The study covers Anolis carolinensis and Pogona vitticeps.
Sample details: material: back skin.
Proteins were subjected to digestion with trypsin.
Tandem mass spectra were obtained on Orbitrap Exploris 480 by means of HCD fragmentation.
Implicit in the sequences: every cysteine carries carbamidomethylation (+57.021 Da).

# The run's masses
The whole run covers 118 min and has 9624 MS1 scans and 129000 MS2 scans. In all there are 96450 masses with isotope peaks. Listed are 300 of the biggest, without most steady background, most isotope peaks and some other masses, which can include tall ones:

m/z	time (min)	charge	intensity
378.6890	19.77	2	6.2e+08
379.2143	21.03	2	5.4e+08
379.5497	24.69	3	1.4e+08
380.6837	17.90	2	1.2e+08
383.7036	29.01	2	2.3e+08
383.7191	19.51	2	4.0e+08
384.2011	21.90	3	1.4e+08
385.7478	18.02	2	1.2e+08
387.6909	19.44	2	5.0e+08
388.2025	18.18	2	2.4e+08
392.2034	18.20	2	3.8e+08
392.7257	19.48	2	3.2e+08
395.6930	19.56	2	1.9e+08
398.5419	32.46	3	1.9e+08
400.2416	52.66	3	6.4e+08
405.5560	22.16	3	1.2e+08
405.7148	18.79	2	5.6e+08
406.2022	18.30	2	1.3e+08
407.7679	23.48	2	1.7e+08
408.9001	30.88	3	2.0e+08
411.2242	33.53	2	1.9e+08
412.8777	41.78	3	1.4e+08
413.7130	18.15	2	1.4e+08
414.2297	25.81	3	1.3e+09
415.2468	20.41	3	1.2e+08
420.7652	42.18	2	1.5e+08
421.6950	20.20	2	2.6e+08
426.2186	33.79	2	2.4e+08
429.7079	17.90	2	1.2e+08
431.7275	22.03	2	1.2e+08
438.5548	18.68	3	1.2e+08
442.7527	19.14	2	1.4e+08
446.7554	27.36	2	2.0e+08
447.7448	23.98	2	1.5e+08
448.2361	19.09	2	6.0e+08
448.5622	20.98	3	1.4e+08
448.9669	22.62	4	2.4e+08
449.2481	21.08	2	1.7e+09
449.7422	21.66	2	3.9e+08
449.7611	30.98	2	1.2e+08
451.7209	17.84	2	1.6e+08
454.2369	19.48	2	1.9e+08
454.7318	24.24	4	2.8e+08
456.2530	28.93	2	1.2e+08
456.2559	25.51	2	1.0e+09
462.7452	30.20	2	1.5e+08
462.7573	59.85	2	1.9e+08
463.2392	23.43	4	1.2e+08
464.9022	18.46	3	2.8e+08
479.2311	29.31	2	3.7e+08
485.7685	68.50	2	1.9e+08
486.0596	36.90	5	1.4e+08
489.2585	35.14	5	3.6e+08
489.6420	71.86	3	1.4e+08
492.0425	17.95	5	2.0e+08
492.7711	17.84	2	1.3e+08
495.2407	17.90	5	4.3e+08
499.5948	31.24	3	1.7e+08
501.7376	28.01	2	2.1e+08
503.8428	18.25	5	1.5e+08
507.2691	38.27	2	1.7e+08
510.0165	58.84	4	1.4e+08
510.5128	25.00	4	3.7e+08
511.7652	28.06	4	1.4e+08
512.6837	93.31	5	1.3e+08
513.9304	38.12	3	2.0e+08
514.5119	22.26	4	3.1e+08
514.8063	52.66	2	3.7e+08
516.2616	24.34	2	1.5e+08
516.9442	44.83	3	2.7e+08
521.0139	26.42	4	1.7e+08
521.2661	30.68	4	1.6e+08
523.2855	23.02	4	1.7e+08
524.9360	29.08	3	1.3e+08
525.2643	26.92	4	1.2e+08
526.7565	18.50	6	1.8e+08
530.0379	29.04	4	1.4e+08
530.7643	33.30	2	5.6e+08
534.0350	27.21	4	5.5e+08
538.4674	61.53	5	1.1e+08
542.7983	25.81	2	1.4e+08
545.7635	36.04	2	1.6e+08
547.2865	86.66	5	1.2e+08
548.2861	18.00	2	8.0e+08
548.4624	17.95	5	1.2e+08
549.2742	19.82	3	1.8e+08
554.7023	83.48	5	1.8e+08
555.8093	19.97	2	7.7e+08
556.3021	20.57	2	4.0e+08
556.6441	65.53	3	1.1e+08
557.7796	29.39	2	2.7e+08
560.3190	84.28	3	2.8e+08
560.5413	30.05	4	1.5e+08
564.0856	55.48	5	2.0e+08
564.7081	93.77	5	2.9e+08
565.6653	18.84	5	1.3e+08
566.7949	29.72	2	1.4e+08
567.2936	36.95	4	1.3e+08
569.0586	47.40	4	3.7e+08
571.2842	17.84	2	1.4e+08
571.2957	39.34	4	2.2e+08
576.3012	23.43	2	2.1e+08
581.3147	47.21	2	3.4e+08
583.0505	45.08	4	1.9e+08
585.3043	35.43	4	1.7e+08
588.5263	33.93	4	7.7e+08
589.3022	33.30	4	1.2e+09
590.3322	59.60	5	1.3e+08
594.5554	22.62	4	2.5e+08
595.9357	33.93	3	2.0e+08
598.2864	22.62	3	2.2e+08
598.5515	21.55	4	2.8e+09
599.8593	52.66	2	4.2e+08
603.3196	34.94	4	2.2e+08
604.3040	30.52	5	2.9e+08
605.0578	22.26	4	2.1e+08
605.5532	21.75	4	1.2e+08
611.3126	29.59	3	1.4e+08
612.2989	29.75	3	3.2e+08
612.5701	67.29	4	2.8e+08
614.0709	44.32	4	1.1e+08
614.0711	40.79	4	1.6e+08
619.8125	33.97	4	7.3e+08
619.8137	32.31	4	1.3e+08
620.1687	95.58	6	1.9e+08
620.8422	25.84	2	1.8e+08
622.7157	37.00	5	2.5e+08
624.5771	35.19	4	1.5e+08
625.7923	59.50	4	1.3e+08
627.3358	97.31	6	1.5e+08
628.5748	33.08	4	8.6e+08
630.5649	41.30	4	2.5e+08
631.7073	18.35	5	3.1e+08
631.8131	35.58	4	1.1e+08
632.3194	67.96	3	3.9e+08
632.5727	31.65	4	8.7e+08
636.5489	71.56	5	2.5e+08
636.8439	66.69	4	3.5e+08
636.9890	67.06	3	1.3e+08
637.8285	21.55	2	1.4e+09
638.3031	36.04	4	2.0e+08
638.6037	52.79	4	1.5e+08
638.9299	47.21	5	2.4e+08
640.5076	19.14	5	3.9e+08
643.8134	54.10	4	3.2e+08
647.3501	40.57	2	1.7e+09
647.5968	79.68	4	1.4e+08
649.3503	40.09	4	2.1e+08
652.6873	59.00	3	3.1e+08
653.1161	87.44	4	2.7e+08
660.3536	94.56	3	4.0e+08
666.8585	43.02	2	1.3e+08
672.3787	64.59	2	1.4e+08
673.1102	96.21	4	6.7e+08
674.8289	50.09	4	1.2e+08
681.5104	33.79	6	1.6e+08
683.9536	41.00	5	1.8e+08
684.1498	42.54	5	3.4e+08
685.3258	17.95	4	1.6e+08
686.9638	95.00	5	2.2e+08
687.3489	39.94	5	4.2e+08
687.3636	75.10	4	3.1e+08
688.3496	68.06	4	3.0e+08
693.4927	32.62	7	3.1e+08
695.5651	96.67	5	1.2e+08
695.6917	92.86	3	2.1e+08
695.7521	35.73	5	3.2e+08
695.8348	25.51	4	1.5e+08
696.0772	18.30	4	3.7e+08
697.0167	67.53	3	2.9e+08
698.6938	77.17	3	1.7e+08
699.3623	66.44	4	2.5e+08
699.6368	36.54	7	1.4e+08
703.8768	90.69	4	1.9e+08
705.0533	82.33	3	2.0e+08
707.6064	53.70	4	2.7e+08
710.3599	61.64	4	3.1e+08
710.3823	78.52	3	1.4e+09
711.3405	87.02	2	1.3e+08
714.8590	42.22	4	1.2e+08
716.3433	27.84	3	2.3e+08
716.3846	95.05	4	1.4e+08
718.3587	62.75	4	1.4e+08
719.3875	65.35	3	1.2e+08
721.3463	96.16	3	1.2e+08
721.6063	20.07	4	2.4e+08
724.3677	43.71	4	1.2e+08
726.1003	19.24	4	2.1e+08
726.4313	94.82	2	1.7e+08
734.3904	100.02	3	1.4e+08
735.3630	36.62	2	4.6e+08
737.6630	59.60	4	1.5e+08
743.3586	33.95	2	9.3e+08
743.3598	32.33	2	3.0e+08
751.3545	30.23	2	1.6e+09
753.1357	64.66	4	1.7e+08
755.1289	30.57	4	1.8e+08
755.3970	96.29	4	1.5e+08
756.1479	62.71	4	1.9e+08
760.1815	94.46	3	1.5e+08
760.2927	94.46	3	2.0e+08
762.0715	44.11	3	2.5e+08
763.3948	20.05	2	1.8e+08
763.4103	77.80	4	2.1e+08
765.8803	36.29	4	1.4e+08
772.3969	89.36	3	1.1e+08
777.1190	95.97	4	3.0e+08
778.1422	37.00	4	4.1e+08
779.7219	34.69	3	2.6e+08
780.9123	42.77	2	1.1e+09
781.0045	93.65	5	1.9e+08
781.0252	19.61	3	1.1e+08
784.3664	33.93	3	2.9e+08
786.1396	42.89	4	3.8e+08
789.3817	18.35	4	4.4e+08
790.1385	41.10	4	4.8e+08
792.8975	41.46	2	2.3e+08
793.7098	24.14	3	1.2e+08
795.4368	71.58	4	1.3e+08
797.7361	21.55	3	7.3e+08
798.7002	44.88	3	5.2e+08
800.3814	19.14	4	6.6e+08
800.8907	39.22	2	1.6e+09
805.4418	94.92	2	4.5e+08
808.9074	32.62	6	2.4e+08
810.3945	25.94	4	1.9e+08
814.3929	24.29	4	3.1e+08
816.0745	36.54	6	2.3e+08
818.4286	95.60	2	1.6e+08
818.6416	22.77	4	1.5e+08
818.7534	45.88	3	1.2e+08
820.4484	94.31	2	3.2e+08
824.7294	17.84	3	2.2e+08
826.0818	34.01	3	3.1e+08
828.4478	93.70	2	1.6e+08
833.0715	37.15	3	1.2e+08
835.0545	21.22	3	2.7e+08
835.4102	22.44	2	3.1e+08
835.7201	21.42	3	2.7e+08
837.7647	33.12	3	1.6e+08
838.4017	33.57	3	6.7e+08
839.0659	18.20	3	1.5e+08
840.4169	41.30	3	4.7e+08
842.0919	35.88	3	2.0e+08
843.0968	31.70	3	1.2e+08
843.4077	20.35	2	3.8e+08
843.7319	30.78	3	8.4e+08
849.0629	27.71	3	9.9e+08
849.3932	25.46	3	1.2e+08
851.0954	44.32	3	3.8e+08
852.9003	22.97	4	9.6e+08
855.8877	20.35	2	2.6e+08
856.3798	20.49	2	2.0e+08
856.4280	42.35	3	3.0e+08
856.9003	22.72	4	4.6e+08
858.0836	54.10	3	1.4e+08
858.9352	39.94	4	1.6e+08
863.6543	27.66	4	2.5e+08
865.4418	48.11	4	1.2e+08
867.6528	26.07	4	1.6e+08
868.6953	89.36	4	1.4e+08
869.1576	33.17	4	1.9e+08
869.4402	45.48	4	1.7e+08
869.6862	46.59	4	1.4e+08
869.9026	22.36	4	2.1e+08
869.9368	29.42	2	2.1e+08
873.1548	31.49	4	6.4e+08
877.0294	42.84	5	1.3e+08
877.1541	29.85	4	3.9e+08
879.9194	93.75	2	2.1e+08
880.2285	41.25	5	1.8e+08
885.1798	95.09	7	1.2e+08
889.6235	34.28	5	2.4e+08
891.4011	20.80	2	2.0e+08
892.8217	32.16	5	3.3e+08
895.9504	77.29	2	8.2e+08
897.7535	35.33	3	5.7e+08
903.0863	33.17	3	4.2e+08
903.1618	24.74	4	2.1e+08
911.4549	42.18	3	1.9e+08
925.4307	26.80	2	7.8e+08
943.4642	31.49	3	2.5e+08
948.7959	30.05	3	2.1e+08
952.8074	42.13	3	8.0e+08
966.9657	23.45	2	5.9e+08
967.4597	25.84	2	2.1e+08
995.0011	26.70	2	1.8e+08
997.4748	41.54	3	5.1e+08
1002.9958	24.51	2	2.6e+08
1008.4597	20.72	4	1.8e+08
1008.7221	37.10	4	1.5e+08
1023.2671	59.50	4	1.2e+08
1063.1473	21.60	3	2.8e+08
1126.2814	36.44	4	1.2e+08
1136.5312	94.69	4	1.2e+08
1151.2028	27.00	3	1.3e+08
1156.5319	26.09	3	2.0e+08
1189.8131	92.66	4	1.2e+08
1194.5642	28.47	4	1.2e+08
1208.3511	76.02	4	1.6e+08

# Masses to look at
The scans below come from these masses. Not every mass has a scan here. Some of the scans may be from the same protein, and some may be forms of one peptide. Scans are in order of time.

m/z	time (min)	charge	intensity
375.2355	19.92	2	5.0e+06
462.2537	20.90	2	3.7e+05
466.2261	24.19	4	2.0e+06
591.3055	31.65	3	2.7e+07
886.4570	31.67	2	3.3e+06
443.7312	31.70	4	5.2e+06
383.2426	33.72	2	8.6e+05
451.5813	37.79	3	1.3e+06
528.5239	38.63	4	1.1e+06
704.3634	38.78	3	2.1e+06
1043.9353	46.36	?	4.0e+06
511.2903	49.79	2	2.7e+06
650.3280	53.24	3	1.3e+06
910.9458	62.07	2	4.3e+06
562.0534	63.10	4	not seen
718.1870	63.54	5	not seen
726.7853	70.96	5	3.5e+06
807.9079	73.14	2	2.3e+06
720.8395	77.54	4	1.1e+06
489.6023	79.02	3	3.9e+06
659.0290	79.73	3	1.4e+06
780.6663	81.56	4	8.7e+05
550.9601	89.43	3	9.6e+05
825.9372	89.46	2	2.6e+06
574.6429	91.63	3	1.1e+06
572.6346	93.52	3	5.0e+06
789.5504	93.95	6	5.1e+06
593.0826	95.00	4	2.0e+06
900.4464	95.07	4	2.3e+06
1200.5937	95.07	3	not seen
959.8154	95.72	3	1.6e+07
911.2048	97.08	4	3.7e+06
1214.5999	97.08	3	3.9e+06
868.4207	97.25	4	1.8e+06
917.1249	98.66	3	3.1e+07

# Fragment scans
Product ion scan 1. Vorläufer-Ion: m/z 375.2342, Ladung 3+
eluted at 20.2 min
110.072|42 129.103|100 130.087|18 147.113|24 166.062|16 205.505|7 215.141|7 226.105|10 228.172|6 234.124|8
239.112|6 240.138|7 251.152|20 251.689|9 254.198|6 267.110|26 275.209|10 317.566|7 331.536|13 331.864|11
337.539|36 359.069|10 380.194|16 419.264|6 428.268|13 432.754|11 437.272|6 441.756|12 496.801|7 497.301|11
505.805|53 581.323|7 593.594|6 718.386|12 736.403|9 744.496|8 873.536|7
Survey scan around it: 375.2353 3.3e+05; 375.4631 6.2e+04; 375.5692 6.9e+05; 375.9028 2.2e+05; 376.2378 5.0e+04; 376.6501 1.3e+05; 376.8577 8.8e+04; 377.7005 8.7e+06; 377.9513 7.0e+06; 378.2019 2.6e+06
First choice: LHEEVKKLK (prob. 90%)
Matched peaks: y1-H2O 129.10; y8++ 505.81; immonium H 110.07; y8+++ 337.54; int. HE 267.11; y1 147.11; b2 251.15; y1-NH3 130.09; b3 380.19; y7-H2O++ 428.27; b6-H2O 718.39; b7++ 432.75; b6 736.40; y6 744.50; y8-H2O++ 496.80; y7 873.54; y7++ 437.27; int. VK 228.17

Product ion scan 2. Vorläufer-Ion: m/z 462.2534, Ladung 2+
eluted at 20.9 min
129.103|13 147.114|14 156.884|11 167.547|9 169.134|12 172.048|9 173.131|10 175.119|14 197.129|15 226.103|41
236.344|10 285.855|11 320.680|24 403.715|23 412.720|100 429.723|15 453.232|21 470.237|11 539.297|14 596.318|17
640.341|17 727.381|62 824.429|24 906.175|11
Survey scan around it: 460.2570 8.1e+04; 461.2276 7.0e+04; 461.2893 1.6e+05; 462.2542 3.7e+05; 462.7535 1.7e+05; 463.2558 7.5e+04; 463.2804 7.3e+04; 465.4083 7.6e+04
First choice: VPSGLGEHK (prob. 99%)
Matched peaks: y8++ 412.72; y7 727.38; y8 824.43; y6++ 320.68; y8-H2O++ 403.72; b7 640.34; b2 197.13; y1 147.11; y1-H2O 129.10; a2 169.13; y4 470.24

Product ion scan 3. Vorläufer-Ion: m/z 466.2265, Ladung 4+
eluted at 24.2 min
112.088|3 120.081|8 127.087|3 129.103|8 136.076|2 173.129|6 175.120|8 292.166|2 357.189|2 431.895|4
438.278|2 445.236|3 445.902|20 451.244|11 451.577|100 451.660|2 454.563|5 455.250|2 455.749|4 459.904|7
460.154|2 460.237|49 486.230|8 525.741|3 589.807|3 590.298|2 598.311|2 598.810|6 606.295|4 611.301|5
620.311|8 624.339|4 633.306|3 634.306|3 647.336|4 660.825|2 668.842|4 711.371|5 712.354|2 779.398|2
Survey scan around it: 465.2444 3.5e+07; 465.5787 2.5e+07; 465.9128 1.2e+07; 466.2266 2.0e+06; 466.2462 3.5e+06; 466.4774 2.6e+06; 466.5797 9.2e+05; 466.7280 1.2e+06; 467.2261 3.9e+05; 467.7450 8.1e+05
First choice: SLHHMIESDTSGEYKK (prob. 90%)
Matched peaks: y1-H2O 129.10; a2 173.13; y6 711.37; y5 624.34; b9++ 525.74; immonium Y 136.08; y3 438.28

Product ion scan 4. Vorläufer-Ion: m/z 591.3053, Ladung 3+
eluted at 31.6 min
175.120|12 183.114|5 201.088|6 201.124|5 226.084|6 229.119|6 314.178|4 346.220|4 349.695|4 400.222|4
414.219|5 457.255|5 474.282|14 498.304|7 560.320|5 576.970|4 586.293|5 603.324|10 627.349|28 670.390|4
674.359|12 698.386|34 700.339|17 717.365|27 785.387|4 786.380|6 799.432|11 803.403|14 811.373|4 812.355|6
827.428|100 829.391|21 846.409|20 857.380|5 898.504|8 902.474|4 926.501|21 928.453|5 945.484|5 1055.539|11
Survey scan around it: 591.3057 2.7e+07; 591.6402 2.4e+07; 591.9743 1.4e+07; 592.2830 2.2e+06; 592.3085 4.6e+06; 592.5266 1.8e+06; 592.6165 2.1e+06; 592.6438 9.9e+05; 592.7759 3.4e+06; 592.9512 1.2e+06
First choice: EAERVAELAEADARNK (prob. 90%)
Matched peaks: y7 803.40; y6 674.36; y5 603.32; b2 201.09; y7-NH3 786.38; y5-NH3 586.29; b7 785.39

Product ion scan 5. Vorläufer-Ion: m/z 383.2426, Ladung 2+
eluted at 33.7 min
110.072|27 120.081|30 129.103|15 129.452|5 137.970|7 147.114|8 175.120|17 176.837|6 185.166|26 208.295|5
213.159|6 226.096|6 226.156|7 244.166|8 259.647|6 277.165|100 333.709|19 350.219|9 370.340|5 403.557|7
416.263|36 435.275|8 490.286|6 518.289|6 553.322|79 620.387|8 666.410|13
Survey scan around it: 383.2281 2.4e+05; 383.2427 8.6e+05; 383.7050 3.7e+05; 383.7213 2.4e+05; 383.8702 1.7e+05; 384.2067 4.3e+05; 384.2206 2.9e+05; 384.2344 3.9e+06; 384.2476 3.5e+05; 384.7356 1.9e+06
First choice: LVHGLAR (prob. 35%)
Matched peaks: y5++ 277.17; y5 553.32; y4 416.26; immonium H 110.07; a2 185.17; y1 175.12; b3 350.22; b2 213.16

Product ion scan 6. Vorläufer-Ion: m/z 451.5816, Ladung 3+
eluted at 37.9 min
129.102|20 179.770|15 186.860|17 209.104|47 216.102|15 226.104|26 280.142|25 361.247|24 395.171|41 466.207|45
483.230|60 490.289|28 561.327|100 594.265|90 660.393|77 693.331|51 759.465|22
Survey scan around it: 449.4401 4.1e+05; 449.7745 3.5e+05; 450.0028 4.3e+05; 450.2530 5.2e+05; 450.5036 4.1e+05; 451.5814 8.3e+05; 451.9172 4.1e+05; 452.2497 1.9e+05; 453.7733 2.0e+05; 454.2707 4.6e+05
First choice: AHADAQVVAETLK (prob. 99%)
Matched peaks: y5 561.33; b6 594.27; y6 660.39; b7 693.33; b2 209.10; b5 466.21; b4 395.17; y4 490.29; b3 280.14; y3 361.25; y7 759.47; y1-H2O 129.10

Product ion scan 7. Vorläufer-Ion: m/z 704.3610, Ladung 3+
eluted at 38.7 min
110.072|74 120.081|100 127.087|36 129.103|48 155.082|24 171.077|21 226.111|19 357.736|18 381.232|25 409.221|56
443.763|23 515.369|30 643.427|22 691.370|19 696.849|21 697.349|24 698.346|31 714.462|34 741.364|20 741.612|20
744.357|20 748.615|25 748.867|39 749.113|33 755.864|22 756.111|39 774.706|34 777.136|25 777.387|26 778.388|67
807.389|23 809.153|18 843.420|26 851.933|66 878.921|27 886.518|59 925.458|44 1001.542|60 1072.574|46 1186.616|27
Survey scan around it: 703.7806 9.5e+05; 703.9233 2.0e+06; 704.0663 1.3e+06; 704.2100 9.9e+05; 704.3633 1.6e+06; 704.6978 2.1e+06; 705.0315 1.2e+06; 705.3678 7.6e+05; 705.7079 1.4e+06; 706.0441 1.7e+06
First choice: GTIHPASNFNADGDAQVLRK (prob. 90%)
Matched peaks: immonium F 120.08; immonium H 110.07; b8 778.39; y16++ 851.93; y9 1001.54; y8 886.52; b4 409.22; y1-H2O 129.10; y10 1072.57; b9 925.46; y6 714.46; y4 515.37; y11 1186.62; y16-NH3++ 843.42; y8++ 443.76; y5 643.43; y6++ 357.74

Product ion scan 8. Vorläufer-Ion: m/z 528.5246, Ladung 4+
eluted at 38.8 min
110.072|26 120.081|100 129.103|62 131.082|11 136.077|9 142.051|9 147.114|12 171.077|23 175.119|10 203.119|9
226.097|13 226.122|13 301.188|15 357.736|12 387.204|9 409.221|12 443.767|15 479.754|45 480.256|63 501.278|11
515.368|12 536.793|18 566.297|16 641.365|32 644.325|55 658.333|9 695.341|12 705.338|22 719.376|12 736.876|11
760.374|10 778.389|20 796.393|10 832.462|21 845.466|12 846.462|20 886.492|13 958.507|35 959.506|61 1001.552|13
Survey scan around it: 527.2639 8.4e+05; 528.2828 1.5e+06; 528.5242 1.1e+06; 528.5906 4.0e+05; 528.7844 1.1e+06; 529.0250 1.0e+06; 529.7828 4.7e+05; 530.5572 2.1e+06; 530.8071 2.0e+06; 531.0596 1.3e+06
Same neutral mass as scan 7, in a different charge state and at about the same time. Recurring here: scan 7's b4, b8, y4, y6++, y8++ and y9.
First choice: GTIHPASNFNADGDAQVLRK (prob. 90%)
Matched peaks: immonium F 120.08; y1-H2O 129.10; immonium H 110.07; b8 778.39; y10++ 536.79; y8++ 443.77; y9 1001.55; y6++ 357.74; y1 147.11; y4 515.37; b4 409.22; y9++ 501.28; a2 131.08; b8-H2O 760.37

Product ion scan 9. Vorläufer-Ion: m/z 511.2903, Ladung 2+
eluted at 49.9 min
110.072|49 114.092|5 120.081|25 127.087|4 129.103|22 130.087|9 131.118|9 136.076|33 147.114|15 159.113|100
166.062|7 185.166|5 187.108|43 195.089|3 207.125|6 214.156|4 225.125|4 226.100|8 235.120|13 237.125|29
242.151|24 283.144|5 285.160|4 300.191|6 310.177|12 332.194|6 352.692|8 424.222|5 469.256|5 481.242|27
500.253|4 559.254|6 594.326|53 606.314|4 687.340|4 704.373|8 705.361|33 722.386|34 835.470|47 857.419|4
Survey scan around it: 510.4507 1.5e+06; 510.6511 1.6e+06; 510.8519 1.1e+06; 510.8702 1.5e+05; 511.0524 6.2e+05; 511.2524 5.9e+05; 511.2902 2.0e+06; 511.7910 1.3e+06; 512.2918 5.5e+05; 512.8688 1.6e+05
First choice: SVIQLGNYK (prob. 99%)
Matched peaks: a2 159.11; y5 594.33; y7 835.47; b2 187.11; y6 722.39; immonium Y 136.08; y6-NH3 705.36; y4 481.24; int. IQ 242.15; y1-H2O 129.10; y1 147.11; y2 310.18; y1-NH3 130.09; b3 300.19; y3 424.22; int. IQ-CO 214.16

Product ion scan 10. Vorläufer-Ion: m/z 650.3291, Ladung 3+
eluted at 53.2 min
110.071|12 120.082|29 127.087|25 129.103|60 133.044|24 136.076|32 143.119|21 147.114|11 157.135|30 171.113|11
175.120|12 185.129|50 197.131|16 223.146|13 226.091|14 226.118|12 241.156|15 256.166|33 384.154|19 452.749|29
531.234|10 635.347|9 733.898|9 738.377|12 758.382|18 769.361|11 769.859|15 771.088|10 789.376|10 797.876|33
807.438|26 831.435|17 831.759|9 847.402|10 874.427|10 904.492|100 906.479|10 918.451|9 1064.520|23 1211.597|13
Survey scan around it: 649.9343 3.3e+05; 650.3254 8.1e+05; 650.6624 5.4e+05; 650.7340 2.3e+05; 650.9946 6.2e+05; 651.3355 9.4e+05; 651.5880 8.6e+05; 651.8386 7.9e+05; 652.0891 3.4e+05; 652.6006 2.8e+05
First choice: IAAVGPNDFCPPGYNTKK (prob. 99%)
Matched peaks: y8 904.49; y1-H2O 129.10; b2 185.13; b3 256.17; y14++ 797.88; immonium Y 136.08; a2 157.14; immonium F 120.08; y8++ 452.75; y7 807.44; immonium C(cam) 133.04; y9 1064.52; int. AV-CO 143.12; int. GPND 384.15; y13++ iso1 769.86; y10 1211.60; b8 738.38; y1 147.11; int. AV 171.11; y13++ 769.36; y15++ 847.40; y5-H2O 635.35; y17++ 918.45

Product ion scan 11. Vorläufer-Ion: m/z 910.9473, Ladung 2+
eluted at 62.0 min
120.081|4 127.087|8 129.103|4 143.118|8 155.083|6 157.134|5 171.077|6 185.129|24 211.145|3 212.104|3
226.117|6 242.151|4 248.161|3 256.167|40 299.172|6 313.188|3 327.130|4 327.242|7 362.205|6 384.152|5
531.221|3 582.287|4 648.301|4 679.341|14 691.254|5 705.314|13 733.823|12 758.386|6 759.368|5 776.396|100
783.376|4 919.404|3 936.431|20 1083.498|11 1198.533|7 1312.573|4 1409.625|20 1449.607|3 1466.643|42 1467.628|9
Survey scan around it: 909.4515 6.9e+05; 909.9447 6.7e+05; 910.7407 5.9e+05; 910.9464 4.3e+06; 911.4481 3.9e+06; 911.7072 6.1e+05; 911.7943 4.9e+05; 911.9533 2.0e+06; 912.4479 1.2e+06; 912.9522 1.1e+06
Compared with scan 10, the neutral mass is about 128.09 Da lighter. Recurring here: that scan's b2 and b3. Moved by the same mass, divided by the ion's charge: that scan's y7 to 679.34 (y6 here), y8 to 776.40 (y7 here), y9 to 936.43 (y8 here), y10 to 1083.50 (y9 here), y13++ to 705.31 (y12++ here).
First choice: IAAVGPNDFCPPGYNTK (prob. 90%)
Matched peaks: y7 776.40; y13 1466.64; b3 256.17; b2 185.13; y12 1409.63; y8 936.43; y6 679.34; y12++ 705.31; y13++ 733.82; y9 1083.50; int. GP-CO 127.09; y10 1198.53; int. GP 155.08; y7-H2O 758.39; y3 362.21; int. AAVG 299.17; y7-NH3 759.37; int. GPND 384.15; a2 157.13; y5 582.29; int. AAV 242.15; immonium F 120.08; y11 1312.57; y1-H2O 129.10; int. PND 327.13; y8-NH3 919.40; y2 248.16; int. PN 212.10; y13-NH3 1449.61

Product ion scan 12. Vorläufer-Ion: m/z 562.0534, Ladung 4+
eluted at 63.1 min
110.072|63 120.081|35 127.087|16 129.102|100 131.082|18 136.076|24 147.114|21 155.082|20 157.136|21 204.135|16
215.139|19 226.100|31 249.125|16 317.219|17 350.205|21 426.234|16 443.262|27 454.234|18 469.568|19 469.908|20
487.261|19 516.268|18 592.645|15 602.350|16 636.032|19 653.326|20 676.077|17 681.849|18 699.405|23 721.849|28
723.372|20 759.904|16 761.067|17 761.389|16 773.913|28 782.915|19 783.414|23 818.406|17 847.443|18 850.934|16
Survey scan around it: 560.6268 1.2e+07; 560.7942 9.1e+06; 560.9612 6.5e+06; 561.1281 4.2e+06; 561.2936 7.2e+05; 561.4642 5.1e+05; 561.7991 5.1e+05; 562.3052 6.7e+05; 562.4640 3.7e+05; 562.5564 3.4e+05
First choice: (pyro)-QASAIVKEIHRNESPGIDLGK (prob. 90%)
Matched peaks: y1-H2O 129.10; immonium H 110.07; b14++ 773.91; y7 699.41; y14++ iso1 783.41; y1 147.11; y7++ 350.21; a2 155.08; y12-NH3++ 653.33; y14++ 782.92; b13+++ 487.26; b5 454.23; b14+++ 516.27; y3 317.22; y6 602.35; a5 426.23; y2 204.14; b16++ 850.93

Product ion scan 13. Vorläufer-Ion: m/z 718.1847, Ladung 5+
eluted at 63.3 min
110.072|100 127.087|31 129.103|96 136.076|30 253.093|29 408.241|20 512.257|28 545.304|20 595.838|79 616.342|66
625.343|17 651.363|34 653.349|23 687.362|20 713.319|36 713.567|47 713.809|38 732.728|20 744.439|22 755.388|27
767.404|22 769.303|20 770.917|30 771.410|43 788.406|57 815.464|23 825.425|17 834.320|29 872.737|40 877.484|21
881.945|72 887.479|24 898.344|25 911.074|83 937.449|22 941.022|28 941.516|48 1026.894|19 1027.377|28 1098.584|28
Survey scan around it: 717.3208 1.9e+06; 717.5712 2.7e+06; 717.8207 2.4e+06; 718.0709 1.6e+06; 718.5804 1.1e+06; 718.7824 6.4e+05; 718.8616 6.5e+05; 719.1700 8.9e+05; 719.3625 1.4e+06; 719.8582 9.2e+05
First choice: ELHLNNNELSKVPSGLGEHKYIQVVYLHNNK (prob. 60%)
Matched peaks: immonium H 110.07; y1-H2O 129.10; y6 788.41; immonium Y 136.08; y19++ 1098.58; y4 512.26; y7 887.48; b12-H2O++ 687.36; y19+++ 732.73; y5 625.34

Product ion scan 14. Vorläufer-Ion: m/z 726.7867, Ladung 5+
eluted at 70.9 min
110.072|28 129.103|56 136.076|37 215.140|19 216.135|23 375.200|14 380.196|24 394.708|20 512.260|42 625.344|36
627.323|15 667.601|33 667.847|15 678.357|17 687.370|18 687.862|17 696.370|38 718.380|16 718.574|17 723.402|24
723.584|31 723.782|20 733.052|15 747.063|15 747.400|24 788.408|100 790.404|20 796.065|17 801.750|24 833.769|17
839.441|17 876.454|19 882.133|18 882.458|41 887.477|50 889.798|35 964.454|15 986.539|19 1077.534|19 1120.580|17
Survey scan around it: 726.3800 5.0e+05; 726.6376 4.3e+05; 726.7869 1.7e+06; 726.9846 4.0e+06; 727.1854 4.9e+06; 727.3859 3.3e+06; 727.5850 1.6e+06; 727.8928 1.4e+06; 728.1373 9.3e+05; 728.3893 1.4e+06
First choice: ELHLNNNELSKVPSGLGEHK(carb)YIQVVYLHNNK (prob. 30%)
Matched peaks: y6 788.41; y1-H2O 129.10; y7 887.48; y4 512.26; b12++ 696.37; immonium Y 136.08; y5 625.34; immonium H 110.07; b3 380.20; y19+++ iso1 747.40; b21+++ 801.75; int. SK 216.14; y6++ 394.71; a2 215.14; b9 1077.53; y8 986.54; b23+++ 882.13; b12-H2O++ 687.37; y29^5 678.36; b20++ 1120.58; b12-NH3++ 687.86; b22+++ 839.44; b8 964.45; y19+++ 747.06; y3 375.20

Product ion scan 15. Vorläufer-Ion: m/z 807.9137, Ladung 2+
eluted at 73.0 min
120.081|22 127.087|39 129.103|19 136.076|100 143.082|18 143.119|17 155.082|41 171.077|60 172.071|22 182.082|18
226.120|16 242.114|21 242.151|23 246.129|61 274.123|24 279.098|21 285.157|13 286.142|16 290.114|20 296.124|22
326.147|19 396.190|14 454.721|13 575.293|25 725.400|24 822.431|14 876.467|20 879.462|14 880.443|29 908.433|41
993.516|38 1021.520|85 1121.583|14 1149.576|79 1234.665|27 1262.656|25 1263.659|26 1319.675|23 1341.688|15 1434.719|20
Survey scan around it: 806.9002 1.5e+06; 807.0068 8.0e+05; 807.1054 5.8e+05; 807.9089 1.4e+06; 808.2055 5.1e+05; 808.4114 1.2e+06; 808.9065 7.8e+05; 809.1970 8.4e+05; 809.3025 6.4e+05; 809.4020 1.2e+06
First choice: CIYERSVIQLGNY (prob. 90%)
Matched peaks: immonium Y 136.08; b8 1021.52; b9 1149.58; a2 246.13; b7 908.43; a8 993.52; a7 880.44; a10 1234.67; b10 iso1 1263.66; b10 1262.66; b9++ 575.29; b2 274.12; b11 1319.68; int. IQ 242.15; int. GN 172.07; y2 296.12; y2-NH3 279.10; y1 182.08; y11 1341.69; a9 1121.58; int. LGN 285.16; b7++ 454.72

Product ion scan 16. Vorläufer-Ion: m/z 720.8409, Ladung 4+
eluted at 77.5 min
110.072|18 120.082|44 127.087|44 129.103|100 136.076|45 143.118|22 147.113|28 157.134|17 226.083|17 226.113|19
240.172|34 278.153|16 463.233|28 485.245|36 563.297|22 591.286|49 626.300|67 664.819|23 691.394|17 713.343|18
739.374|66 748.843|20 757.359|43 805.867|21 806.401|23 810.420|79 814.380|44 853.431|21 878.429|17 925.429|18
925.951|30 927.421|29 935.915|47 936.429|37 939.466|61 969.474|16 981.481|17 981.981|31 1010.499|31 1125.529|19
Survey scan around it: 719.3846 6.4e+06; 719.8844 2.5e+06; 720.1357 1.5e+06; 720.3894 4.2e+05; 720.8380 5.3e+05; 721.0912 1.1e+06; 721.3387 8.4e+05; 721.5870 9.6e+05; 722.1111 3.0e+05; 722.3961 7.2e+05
First choice: YRGSVKDYPDFNANQDAEALYNAMK (prob. 99%)
Matched peaks: y1-H2O 129.10; y7 810.42; y5 626.30; y6 739.37; y8 939.47; b10++ 591.29; b16++ 935.92; immonium Y 136.08; immonium F 120.08; b14++ 814.38; b13++ 757.36; b8++ 485.25; y9 1010.50; b16-NH3++ 927.42; y4 463.23; y1 147.11; b11++ 664.82; b5 563.30; b14-NH3++ 805.87; b13-NH3++ 748.84; y10 1125.53; b6 691.39; b8 969.47; y2 278.15

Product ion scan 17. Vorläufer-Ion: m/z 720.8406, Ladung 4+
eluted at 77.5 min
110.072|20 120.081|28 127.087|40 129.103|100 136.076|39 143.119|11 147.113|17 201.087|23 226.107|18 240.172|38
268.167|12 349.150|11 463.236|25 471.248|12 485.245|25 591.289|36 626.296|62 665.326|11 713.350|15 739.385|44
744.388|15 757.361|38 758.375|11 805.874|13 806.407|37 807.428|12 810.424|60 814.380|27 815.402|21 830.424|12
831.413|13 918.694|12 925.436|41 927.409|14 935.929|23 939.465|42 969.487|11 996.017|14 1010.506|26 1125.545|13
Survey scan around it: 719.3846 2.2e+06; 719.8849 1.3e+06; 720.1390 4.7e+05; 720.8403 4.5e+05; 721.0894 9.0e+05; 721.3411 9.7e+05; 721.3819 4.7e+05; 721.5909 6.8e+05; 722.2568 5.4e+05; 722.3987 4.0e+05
Same precursor as scan 16 and at about the same time. Shared peaks include scan 16's y1, y4, y5, y6, y7, y8, y9 and y10.
First choice: YRGSVKDYPDFNANQDAEALYNAMK (prob. 99%)
Matched peaks: y1-H2O 129.10; y5 626.30; y7 810.42; y6 739.39; y8 939.47; immonium Y 136.08; b13++ 757.36; b10++ 591.29; immonium F 120.08; b14++ 814.38; y9 1010.51; b8++ 485.25; y4 463.24; int. AE 201.09; b16++ 935.93; y1 147.11; b16-NH3++ 927.41; b14-NH3++ 805.87; y10 1125.55; int. YNA 349.15; b8 969.49

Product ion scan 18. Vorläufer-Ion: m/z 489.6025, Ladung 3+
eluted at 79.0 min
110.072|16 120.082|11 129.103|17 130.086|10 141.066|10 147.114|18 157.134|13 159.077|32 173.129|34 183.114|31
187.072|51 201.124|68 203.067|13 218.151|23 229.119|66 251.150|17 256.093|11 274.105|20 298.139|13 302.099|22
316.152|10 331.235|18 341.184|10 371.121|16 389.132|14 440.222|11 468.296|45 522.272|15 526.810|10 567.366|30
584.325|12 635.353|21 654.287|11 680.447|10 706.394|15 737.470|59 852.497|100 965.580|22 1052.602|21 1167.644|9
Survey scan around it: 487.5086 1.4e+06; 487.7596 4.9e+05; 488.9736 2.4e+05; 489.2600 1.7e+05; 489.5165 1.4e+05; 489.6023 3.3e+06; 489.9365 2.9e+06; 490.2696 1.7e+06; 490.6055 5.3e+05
First choice: LDADSLN(deam)GLVHLAK (prob. 99%)
Matched peaks: y8 852.50; a2 201.12; b2 229.12; y7 737.47; int. DA 187.07; y4 468.30; int. DA-CO 159.08; y5 567.37; y2 218.15; y9 965.58; int. DAD 302.10; y10 1052.60; int. ADS 274.11; y1 147.11; y3 331.24; y1-H2O 129.10; int. HL 251.15; immonium H 110.07; int. DADS 389.13; int. DS 203.07; int. DSL-H2O 298.14; y11++ 584.33; int. ADS-H2O 256.09; y10++ 526.81; y6 680.45; int. DSL 316.15; y1-NH3 130.09; y11 1167.64

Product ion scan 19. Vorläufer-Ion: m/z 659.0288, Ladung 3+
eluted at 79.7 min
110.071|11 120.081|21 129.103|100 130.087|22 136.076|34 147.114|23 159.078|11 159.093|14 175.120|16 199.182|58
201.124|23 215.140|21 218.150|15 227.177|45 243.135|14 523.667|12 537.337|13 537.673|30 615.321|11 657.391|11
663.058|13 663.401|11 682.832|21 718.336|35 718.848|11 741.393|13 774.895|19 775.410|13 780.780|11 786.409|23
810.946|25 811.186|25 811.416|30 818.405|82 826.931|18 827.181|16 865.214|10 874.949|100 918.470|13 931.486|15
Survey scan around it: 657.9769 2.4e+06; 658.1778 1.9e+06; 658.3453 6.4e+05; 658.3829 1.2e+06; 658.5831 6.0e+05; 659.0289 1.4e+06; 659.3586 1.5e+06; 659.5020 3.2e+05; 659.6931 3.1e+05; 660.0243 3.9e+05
First choice: ILISLALGARDEGGEDFAK (prob. 90%)
Matched peaks: y1-H2O 129.10; y17++ 874.95; y16++ 818.41; a2 199.18; b2 227.18; y14++ 718.34; y2-NH3 201.12; y1 147.11; y1-NH3 130.09; immonium F 120.08; y13++ 682.83; y15++ 774.90; y18++ 931.49; y2 218.15

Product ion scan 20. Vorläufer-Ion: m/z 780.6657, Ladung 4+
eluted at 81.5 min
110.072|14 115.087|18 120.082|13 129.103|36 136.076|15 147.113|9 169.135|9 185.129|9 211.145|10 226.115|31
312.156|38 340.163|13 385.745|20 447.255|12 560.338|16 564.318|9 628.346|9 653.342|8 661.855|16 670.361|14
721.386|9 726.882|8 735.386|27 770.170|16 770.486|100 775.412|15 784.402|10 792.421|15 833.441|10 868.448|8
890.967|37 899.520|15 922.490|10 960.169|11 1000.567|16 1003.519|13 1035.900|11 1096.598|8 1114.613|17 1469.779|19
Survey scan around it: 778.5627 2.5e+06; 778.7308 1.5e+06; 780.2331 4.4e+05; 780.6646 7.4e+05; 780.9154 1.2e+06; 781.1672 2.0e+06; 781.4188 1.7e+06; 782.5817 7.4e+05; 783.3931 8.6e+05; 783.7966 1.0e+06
First choice: IAIEHLDKISDSFPVDPQNTEPLIQTAK (prob. 99%)
Matched peaks: y7 770.49; int. PVD 312.16; b16++ 890.97; y1-H2O 129.10; b13++ 735.39; y7++ 385.75; b13 1469.78; y10 1114.61; y9 1000.57; b12++ 661.86; y5 560.34; b14-NH3++ 775.41; y8 899.52; b7 792.42; y12++ 670.36; immonium H 110.07; immonium F 120.08; int. PQN 340.16; b18++ 1003.52; y4 447.26; b15++ 833.44; int. PL 211.15; b2 185.13; b5 564.32; y1 147.11; b12-NH3++ 653.34; b13-NH3++ 726.88; y10-H2O 1096.60

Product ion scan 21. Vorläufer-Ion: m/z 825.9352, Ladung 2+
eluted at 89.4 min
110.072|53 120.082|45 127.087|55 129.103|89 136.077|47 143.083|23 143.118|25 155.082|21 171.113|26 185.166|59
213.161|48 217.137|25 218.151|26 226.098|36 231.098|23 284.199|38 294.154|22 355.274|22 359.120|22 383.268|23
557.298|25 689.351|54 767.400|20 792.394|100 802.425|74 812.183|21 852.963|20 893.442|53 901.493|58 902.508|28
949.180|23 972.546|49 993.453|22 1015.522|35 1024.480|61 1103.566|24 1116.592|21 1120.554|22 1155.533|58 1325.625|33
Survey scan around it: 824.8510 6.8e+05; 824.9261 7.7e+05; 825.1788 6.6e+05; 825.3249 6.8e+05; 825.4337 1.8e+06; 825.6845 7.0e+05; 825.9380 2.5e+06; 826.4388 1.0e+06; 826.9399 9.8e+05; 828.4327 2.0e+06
First choice: VILGLMMTPAQYDAK (prob. 99%)
Matched peaks: y7 792.39; y1-H2O 129.10; y9 1024.48; a2 185.17; y10 1155.53; y8 893.44; b2 213.16; immonium Y 136.08; int. ILG 284.20; y12 1325.63; y2 218.15; b4 383.27; a4 355.27; y14-H2O++ 767.40

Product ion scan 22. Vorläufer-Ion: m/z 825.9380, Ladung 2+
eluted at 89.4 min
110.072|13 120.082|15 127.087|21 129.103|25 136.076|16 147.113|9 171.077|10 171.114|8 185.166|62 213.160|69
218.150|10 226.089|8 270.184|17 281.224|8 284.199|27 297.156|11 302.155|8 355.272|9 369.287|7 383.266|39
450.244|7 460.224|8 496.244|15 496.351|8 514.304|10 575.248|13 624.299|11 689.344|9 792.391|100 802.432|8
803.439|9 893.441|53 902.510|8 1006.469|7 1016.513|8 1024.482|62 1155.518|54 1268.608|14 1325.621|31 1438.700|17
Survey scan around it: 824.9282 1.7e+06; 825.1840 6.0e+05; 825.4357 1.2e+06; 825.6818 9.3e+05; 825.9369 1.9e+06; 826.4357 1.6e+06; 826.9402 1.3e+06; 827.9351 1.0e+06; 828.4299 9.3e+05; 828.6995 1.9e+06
The same precursor as scan 21 and at about the same time. Recurring here: that scan's b2, b4, y2, y7, y8, y9, y10 and y12.
First choice: VILGLMMTPAQYDAK (prob. 99%)
Matched peaks: y7 792.39; b2 213.16; y9 1024.48; a2 185.17; y10 1155.52; y8 893.44; b4 383.27; y12 1325.62; int. ILG 284.20; y1-H2O 129.10; y13 1438.70; immonium Y 136.08; y4 496.24; y11 1268.61; int. PAQYD 575.25; y5 624.30; int. PAQ 297.16; y2 218.15; y1 147.11; a4 355.27; b5 496.35; int. GLM 302.16; int. LG 171.11; y9-H2O 1006.47

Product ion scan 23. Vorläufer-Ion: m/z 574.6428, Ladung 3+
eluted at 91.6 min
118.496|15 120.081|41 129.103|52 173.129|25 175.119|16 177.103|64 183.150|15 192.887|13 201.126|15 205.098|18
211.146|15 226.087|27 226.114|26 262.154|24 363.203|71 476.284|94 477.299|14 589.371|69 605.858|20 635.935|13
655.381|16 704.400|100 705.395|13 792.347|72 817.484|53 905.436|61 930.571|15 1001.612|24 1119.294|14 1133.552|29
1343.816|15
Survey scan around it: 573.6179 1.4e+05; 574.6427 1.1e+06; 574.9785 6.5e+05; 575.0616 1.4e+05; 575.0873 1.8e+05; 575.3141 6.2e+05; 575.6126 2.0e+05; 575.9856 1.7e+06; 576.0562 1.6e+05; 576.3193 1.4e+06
First choice: GFGSDKEAILDLITSR (prob. 99%)
Matched peaks: y6 704.40; y4 476.28; b8 792.35; y3 363.20; y5 589.37; a2 177.10; b9 905.44; y7 817.48; immonium F 120.08; b11 1133.55; y2 262.15; y9 1001.61; b2 205.10; y1 175.12; y8 930.57

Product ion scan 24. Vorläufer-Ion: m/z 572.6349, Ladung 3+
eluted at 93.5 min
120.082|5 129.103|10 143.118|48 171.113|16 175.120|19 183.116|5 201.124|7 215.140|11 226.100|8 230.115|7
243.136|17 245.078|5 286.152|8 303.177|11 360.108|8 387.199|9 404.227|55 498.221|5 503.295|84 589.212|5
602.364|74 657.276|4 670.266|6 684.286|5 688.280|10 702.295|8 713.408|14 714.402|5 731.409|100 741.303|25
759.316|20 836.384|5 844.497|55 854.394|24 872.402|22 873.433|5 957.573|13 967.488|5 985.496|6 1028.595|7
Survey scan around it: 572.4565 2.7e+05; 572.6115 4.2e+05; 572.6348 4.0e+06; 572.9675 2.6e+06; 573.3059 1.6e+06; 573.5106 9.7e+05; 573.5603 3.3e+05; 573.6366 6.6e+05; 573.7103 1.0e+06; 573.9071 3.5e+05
First choice: GLGTDEDAIIEVVTQR (prob. 99%)
Matched peaks: y6 731.41; y4 503.30; y5 602.36; y3 404.23; y7 844.50; a2 143.12; b8-H2O 741.30; b9-H2O 854.39; b9 872.40; b8 759.32; y1 175.12; int. IE 243.14; b2 171.11; y8 957.57; int. IE-CO 215.14; y2 303.18; b7 688.28; y3-NH3 387.20; y2-NH3 286.15; int. DED 360.11; int. VT 201.12; int. TQ 230.12; b7-H2O 670.27; b10 985.50; b10-H2O 967.49; int. DE 245.08

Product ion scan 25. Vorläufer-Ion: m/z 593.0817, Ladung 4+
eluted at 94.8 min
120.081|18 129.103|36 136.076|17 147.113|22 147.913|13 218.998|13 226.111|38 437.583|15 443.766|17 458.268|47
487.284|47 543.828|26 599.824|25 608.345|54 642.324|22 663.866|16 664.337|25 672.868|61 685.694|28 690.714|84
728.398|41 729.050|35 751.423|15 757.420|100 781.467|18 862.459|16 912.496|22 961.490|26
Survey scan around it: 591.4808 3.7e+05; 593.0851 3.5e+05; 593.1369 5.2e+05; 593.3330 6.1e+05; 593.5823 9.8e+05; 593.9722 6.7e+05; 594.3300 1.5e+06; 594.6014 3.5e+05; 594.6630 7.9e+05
First choice: VSIPRDIMLEELSLLSNRGAR (prob. 99%)
Matched peaks: y20+++ 757.42; y18+++ 690.71; y12++ 672.87; y11++ 608.35; y9++ 487.28; y19+++ 728.40; y10++ 543.83; y11-NH3++ 599.82; b8 912.50; b7 781.47; y8++ 443.77; y12-H2O++ 663.87

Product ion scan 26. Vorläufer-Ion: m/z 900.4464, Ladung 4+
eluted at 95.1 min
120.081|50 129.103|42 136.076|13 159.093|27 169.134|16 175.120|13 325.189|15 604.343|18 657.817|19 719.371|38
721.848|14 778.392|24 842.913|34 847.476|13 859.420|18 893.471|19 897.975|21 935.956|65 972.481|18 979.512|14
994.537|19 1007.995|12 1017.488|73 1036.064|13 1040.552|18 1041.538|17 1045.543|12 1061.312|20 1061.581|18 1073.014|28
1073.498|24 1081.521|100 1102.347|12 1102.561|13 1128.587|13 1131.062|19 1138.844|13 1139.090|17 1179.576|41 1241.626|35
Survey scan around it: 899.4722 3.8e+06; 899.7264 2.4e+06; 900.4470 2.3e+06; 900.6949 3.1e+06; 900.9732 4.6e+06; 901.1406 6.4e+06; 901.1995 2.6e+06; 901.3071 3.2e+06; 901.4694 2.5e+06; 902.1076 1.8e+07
First choice: KASYSGVSLFSNPVQYWEIQPSSFRCIYER (prob. 90%)
Matched peaks: y16++ 1081.52; y15++ 1017.49; y14++ 935.96; immonium F 120.08; y18++ 1179.58; b14++ 719.37; b12 1241.63; y13++ 842.91; y16-NH3++ 1073.01; immonium W 159.09; y12++ 778.39; y10++ 657.82; b9 893.47; y17++ 1131.06; b10 1040.55; int. PVQ 325.19; y11++ 721.85; immonium Y 136.08; y1 175.12

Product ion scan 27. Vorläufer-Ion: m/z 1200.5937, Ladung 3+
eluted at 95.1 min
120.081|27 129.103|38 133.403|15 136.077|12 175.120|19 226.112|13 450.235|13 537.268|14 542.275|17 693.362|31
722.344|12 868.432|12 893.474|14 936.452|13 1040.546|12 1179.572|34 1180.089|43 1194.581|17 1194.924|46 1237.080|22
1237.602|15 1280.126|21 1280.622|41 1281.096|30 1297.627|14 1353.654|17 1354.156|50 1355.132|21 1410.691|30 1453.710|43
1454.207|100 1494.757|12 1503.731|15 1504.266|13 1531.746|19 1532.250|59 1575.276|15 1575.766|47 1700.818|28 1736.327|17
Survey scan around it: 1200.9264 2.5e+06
First choice: KASYSGVSLFSN(deam)PVQYWEIQPSSFRCIYER (prob. 45%) or KASYSGVSLFSNPVQYWEIQ(deam)PSSFRCIYER (prob. 30%)
Localization is not certain.
Matched peaks (first sequence): y23++ 1454.21; y25++ 1532.25; y21++ 1354.16; y26++ 1575.77; precursor-NH3+++ 1194.92; y20++ 1280.62; y18++ 1179.57; b7 693.36; y22++ 1410.69; y28++ 1700.82; immonium F 120.08; y19++ 1237.08; y1 175.12; y29++ 1736.33; precursor-H2O+++ 1194.58; y24++ 1503.73; b5 537.27; b9 893.47; b4 450.24; immonium Y 136.08; b10 1040.55

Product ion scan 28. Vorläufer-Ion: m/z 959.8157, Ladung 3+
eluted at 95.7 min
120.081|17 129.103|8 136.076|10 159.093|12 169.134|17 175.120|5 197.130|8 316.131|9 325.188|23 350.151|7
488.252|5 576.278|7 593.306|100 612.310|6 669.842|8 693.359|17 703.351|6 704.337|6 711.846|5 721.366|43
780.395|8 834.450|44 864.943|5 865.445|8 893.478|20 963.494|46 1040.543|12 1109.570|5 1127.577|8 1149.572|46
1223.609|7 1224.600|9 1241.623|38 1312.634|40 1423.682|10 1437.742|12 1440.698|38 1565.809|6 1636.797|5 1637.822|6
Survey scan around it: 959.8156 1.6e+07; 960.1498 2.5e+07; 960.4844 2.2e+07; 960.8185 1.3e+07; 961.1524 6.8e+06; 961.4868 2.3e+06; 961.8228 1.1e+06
Relative to scan 26, the neutral mass is about 721.33 Da lighter. Shared peaks include that scan's b9, b10, b12 and y1.
First choice: KASYSGVSLFSNPVQYWEIQPSSFR (prob. 99%)
Matched peaks: y5 593.31; y8 963.49; y9 1149.57; y7 834.45; y6 721.37; y10 1312.63; y11 1440.70; b12 1241.62; int. PVQ 325.19; b9 893.48; immonium F 120.08; int. PV-CO 169.13; b7 693.36; b14 1437.74; immonium W 159.09; b10 1040.54; y11-NH3 1423.68; immonium Y 136.08; b12-NH3 1224.60; int. WE 316.13; int. PV 197.13; b11 1127.58; b8 780.40; b13++ 669.84; b16++ iso1 865.45; int. YW 350.15; b12-H2O 1223.61; b6-H2O 576.28; y6-NH3 704.34; b15 1565.81; b12-H2O++ 612.31; y6-H2O 703.35; y11-H2O++ 711.85; b16++ 864.94; int. PVQY 488.25; y1 175.12; b11-H2O 1109.57

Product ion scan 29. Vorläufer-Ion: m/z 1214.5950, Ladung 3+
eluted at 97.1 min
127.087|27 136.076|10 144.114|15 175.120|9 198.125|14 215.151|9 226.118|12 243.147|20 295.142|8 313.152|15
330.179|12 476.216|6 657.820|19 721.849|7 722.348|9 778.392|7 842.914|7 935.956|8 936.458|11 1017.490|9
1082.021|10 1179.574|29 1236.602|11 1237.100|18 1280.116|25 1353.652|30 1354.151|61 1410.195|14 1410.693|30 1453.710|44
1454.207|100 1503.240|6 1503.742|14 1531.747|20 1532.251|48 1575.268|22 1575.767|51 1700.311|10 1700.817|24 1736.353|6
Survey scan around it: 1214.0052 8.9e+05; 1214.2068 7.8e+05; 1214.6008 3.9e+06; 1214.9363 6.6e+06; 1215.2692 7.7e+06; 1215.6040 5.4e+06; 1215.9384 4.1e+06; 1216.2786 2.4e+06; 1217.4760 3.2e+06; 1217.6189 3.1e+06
Compared with scan 26, this peptide measures about 43.01 Da heavier. Recurring here: that scan's y1, y10++, y11++, y12++, y13++, y14++, y15++ and y18++.
First choice: K(carb)ASYSGVSLFSNPVQYWEIQPSSFRCIYER (prob. 85%)
Matched peaks: y23++ iso1 1454.21; y21++ iso1 1354.15; y26++ iso1 1575.77; b26++ iso1 1532.25; y23++ 1453.71; y22++ iso1 1410.69; y21++ 1353.65; y18++ 1179.57; y20++ 1280.12; y28++ iso1 1700.82; y26++ 1575.27; b26++ 1531.75; b2 243.15; y10++ 657.82; y19++ iso1 1237.10; a1 144.11; b3-NH3 313.15; y22++ 1410.20; y24++ iso1 1503.74; b2-NH3 226.12; b3 330.18; y14++ iso1 936.46; y19++ 1236.60; immonium Y 136.08; y28++ 1700.31; y1 175.12; y15++ 1017.49; a2 215.15; y11++ iso1 722.35; y14++ 935.96; y11++ 721.85; y12++ 778.39; y13++ 842.91; y24++ 1503.24; b4-NH3 476.22

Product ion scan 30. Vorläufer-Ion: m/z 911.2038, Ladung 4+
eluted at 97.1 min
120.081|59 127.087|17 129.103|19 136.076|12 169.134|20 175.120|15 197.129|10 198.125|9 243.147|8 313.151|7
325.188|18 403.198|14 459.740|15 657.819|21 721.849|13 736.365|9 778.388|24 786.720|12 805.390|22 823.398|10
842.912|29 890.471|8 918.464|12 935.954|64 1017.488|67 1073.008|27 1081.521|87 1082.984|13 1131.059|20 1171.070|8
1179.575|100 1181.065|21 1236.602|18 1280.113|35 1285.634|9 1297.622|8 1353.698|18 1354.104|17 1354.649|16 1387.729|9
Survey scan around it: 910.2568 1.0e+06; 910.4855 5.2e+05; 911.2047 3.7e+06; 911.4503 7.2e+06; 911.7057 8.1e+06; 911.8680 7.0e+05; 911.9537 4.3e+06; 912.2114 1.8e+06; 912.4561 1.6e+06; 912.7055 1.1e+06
Same neutral mass as scan 29, in a different charge state and at about the same time. Shared peaks include scan 29's y11++, y12++, y13++, y14++, y15++, y18++, y19++ and y20++.
First choice: K(carb)ASYSGVSLFSNPVQYWEIQPSSFRCIYER (prob. 55%) or (carb)-KASYSGVSLFSNPVQYWEIQPSSFRCIYER (prob. 30%)
Localization is not certain.
Matched peaks (first sequence): y18++ 1179.58; y16++ 1081.52; y15++ 1017.49; y14++ 935.95; immonium F 120.08; y20++ 1280.11; y13++ 842.91; y16-NH3++ 1073.01; y12++ 778.39; b8-H2O 805.39; y10++ 657.82; y17++ 1131.06; int. PV-CO 169.13; y19++ 1236.60; int. PVQ 325.19; y1 175.12; b9-H2O++ 459.74; b8-H2O++ 403.20; y11++ 721.85; immonium Y 136.08; y18+++ 786.72; b9-H2O 918.46; b8 823.40; int. PV 197.13; b7 736.37; y18-NH3++ 1171.07; b2 243.15; b3-NH3 313.15

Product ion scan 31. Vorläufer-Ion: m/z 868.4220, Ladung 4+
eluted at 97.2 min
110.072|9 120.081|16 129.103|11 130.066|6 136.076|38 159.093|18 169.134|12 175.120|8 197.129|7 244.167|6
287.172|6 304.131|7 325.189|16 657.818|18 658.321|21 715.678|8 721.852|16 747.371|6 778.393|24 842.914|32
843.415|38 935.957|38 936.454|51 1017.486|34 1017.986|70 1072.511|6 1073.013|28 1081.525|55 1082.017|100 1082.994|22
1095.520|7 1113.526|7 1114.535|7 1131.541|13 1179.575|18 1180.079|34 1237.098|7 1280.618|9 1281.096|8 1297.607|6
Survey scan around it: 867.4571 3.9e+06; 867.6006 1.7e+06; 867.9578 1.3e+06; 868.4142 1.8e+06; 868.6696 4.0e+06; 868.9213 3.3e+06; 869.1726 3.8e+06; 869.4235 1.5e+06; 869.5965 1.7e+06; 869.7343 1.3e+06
Relative to scan 26, this peptide measures about 128.10 Da lighter. Recurring here: scan 26's y10++, y11++, y12++, y13++, y14++, y15++, y16++ and y18++. Moved by the same mass: that scan's b12 to 1113.53 (b11 here).
First choice: ASYSGVSLFSNPVQYWEIQPSSFRCIYER (prob. 90%)
Matched peaks: y15++ iso1 1017.99; y16++ 1081.53; y14++ iso1 936.45; immonium Y 136.08; y14++ 935.96; y13++ iso1 843.42; y15++ 1017.49; y18++ iso1 1180.08; y13++ 842.91; y16-NH3++ 1073.01; y12++ 778.39; y10++ iso1 658.32; y18++ 1179.58; y10++ 657.82; immonium W 159.09; immonium F 120.08; y11++ 721.85; int. PVQ 325.19; int. PV-CO 169.13; y1 175.12; b11 iso1 1114.54; b11 1113.53; b11-H2O 1095.52; int. PV 197.13; b3-H2O 304.13; y16-H2O++ 1072.51; y10-NH3 1297.61; b8-H2O 747.37

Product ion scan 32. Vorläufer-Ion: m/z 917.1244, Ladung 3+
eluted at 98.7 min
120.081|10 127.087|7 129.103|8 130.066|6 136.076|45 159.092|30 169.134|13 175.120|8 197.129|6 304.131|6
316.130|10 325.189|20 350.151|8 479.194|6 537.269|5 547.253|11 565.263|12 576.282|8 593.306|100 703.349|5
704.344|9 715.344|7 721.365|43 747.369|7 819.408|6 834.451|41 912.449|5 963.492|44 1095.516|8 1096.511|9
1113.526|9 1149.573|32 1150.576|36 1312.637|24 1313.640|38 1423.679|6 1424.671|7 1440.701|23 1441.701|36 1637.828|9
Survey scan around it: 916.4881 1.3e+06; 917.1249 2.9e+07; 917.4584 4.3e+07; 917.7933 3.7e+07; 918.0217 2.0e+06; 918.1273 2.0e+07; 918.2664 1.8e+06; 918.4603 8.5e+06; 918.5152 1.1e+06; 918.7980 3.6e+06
Relative to scan 28, this peptide measures about 128.07 Da lighter. Shared peaks include scan 28's y1, y5, y6, y7, y8, y9, y10 and y11. Moved by the same mass: scan 28's b10 to 912.45 (b9 here), b12 to 1113.53 (b11 here).
First choice: ASYSGVSLFSNPVQYWEIQPSSFR (prob. 90%)
Matched peaks: y5 593.31; immonium Y 136.08; y8 963.49; y6 721.37; y7 834.45; y10 iso1 1313.64; y11 iso1 1441.70; y9 iso1 1150.58; y9 1149.57; immonium W 159.09; y10 1312.64; y11 1440.70; int. PVQ 325.19; int. PV-CO 169.13; b6 565.26; b6-H2O 547.25; immonium F 120.08; int. WE 316.13; y6-NH3 704.34; b11-H2O iso1 1096.51; b11 1113.53; b11-H2O 1095.52; int. YW 350.15; y5-NH3 576.28; y1 175.12; y11-NH3 iso1 1424.67; b8-H2O 747.37; y11-NH3 1423.68; int. PV 197.13; b3-H2O 304.13; int. YWE 479.19; b9 912.45; a6 537.27; y6-H2O 703.35

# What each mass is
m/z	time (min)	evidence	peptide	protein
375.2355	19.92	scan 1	LHEEVKKLK	CEP290
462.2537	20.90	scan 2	VPSGLGEHK	DCN
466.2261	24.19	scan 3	SLHHMIESDTSGEYKK	ANXA6
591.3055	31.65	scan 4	EAERVAELAEADARNK	CEP290
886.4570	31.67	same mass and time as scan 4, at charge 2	EAERVAELAEADARNK	CEP290
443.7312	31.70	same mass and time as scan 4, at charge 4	EAERVAELAEADARNK	CEP290
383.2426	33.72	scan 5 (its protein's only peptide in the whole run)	LVHGLAR (only a guess)	YJU2, if the peptide is right (rests on one peptide)
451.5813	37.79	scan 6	AHADAQVVAETLK	ANXA6
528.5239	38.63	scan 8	GTIHPASNFNADGDAQVLRK	ANXA6
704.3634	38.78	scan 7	GTIHPASNFNADGDAQVLRK	ANXA6
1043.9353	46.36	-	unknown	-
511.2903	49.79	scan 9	SVIQLGNYK	DCN
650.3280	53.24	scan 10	IAAVGPNDFCPPGYNTKK	DCN
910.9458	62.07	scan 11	IAAVGPNDFCPPGYNTK	DCN
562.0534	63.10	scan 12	(pyro)-QASAIVKEIHRNESPGIDLGK	MYOZ2
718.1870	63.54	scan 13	ELHLNNNELSKVPSGLGEHKYIQVVYLHNNK (uncertain)	DCN, if the peptide is right
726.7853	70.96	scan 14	ELHLNNNELSKVPSGLGEHK(carb)YIQVVYLHNNK (only a guess)	DCN, if the peptide is right
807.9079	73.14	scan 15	CIYERSVIQLGNY	DCN
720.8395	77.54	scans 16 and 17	YRGSVKDYPDFNANQDAEALYNAMK	ANXA6
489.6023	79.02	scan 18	LDADSLN(deam)GLVHLAK	DCN
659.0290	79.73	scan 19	ILISLALGARDEGGEDFAK	ANXA6
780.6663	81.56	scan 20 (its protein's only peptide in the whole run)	IAIEHLDKISDSFPVDPQNTEPLIQTAK	CCT5 (rests on one peptide)
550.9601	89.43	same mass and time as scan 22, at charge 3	VILGLMMTPAQYDAK	ANXA6
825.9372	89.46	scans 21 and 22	VILGLMMTPAQYDAK	ANXA6
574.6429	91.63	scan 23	GFGSDKEAILDLITSR	ANXA6
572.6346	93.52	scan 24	GLGTDEDAIIEVVTQR	ANXA6
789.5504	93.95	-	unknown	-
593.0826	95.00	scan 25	VSIPRDIMLEELSLLSNRGAR	MYOZ2
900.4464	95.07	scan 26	KASYSGVSLFSNPVQYWEIQPSSFRCIYER	DCN
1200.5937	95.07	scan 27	KASYSGVSLFSN(deam)PVQYWEIQPSSFRCIYER (only a guess)	DCN, if the peptide is right
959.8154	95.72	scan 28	KASYSGVSLFSNPVQYWEIQPSSFR	DCN
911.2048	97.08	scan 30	K(carb)ASYSGVSLFSNPVQYWEIQPSSFRCIYER (site uncertain)	DCN
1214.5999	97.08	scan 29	K(carb)ASYSGVSLFSNPVQYWEIQPSSFRCIYER	DCN
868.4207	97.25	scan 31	ASYSGVSLFSNPVQYWEIQPSSFRCIYER	DCN
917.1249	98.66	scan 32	ASYSGVSLFSNPVQYWEIQPSSFR	DCN

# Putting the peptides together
- Scans 1 and 4: 2 peptides of Centrosomal protein of 290 kDa (CEP290, A0ABM5GFH0). These scans cover residues 416-431 and 2397-2405 of its 2460 residues.
- Scans 2, 9, 10, 11, 15, 18, 26, 28, 29, 30, 31 and 32: 10 peptides of Decorin (DCN, A0A6J0S9P1). These scans cover residues 234-247, 282-290 and 302-357 of its 357 residues. Scans 13, 14 and 27 may belong here too.
- Scans 3, 6, 7, 8, 16, 17, 19, 21, 22, 23 and 24: 8 peptides of Annexin (ANXA6, A0A6J0UY67). These scans cover residues 10-50, 300-315, 355-374, 378-393, 428-442 and 500-531 of its 673 residues.
- Scans 12 and 25: 2 peptides of Myozenin-2 (MYOZ2, A0A6J0STT9). These scans cover residues 17-37 and 39-59 of its 267 residues.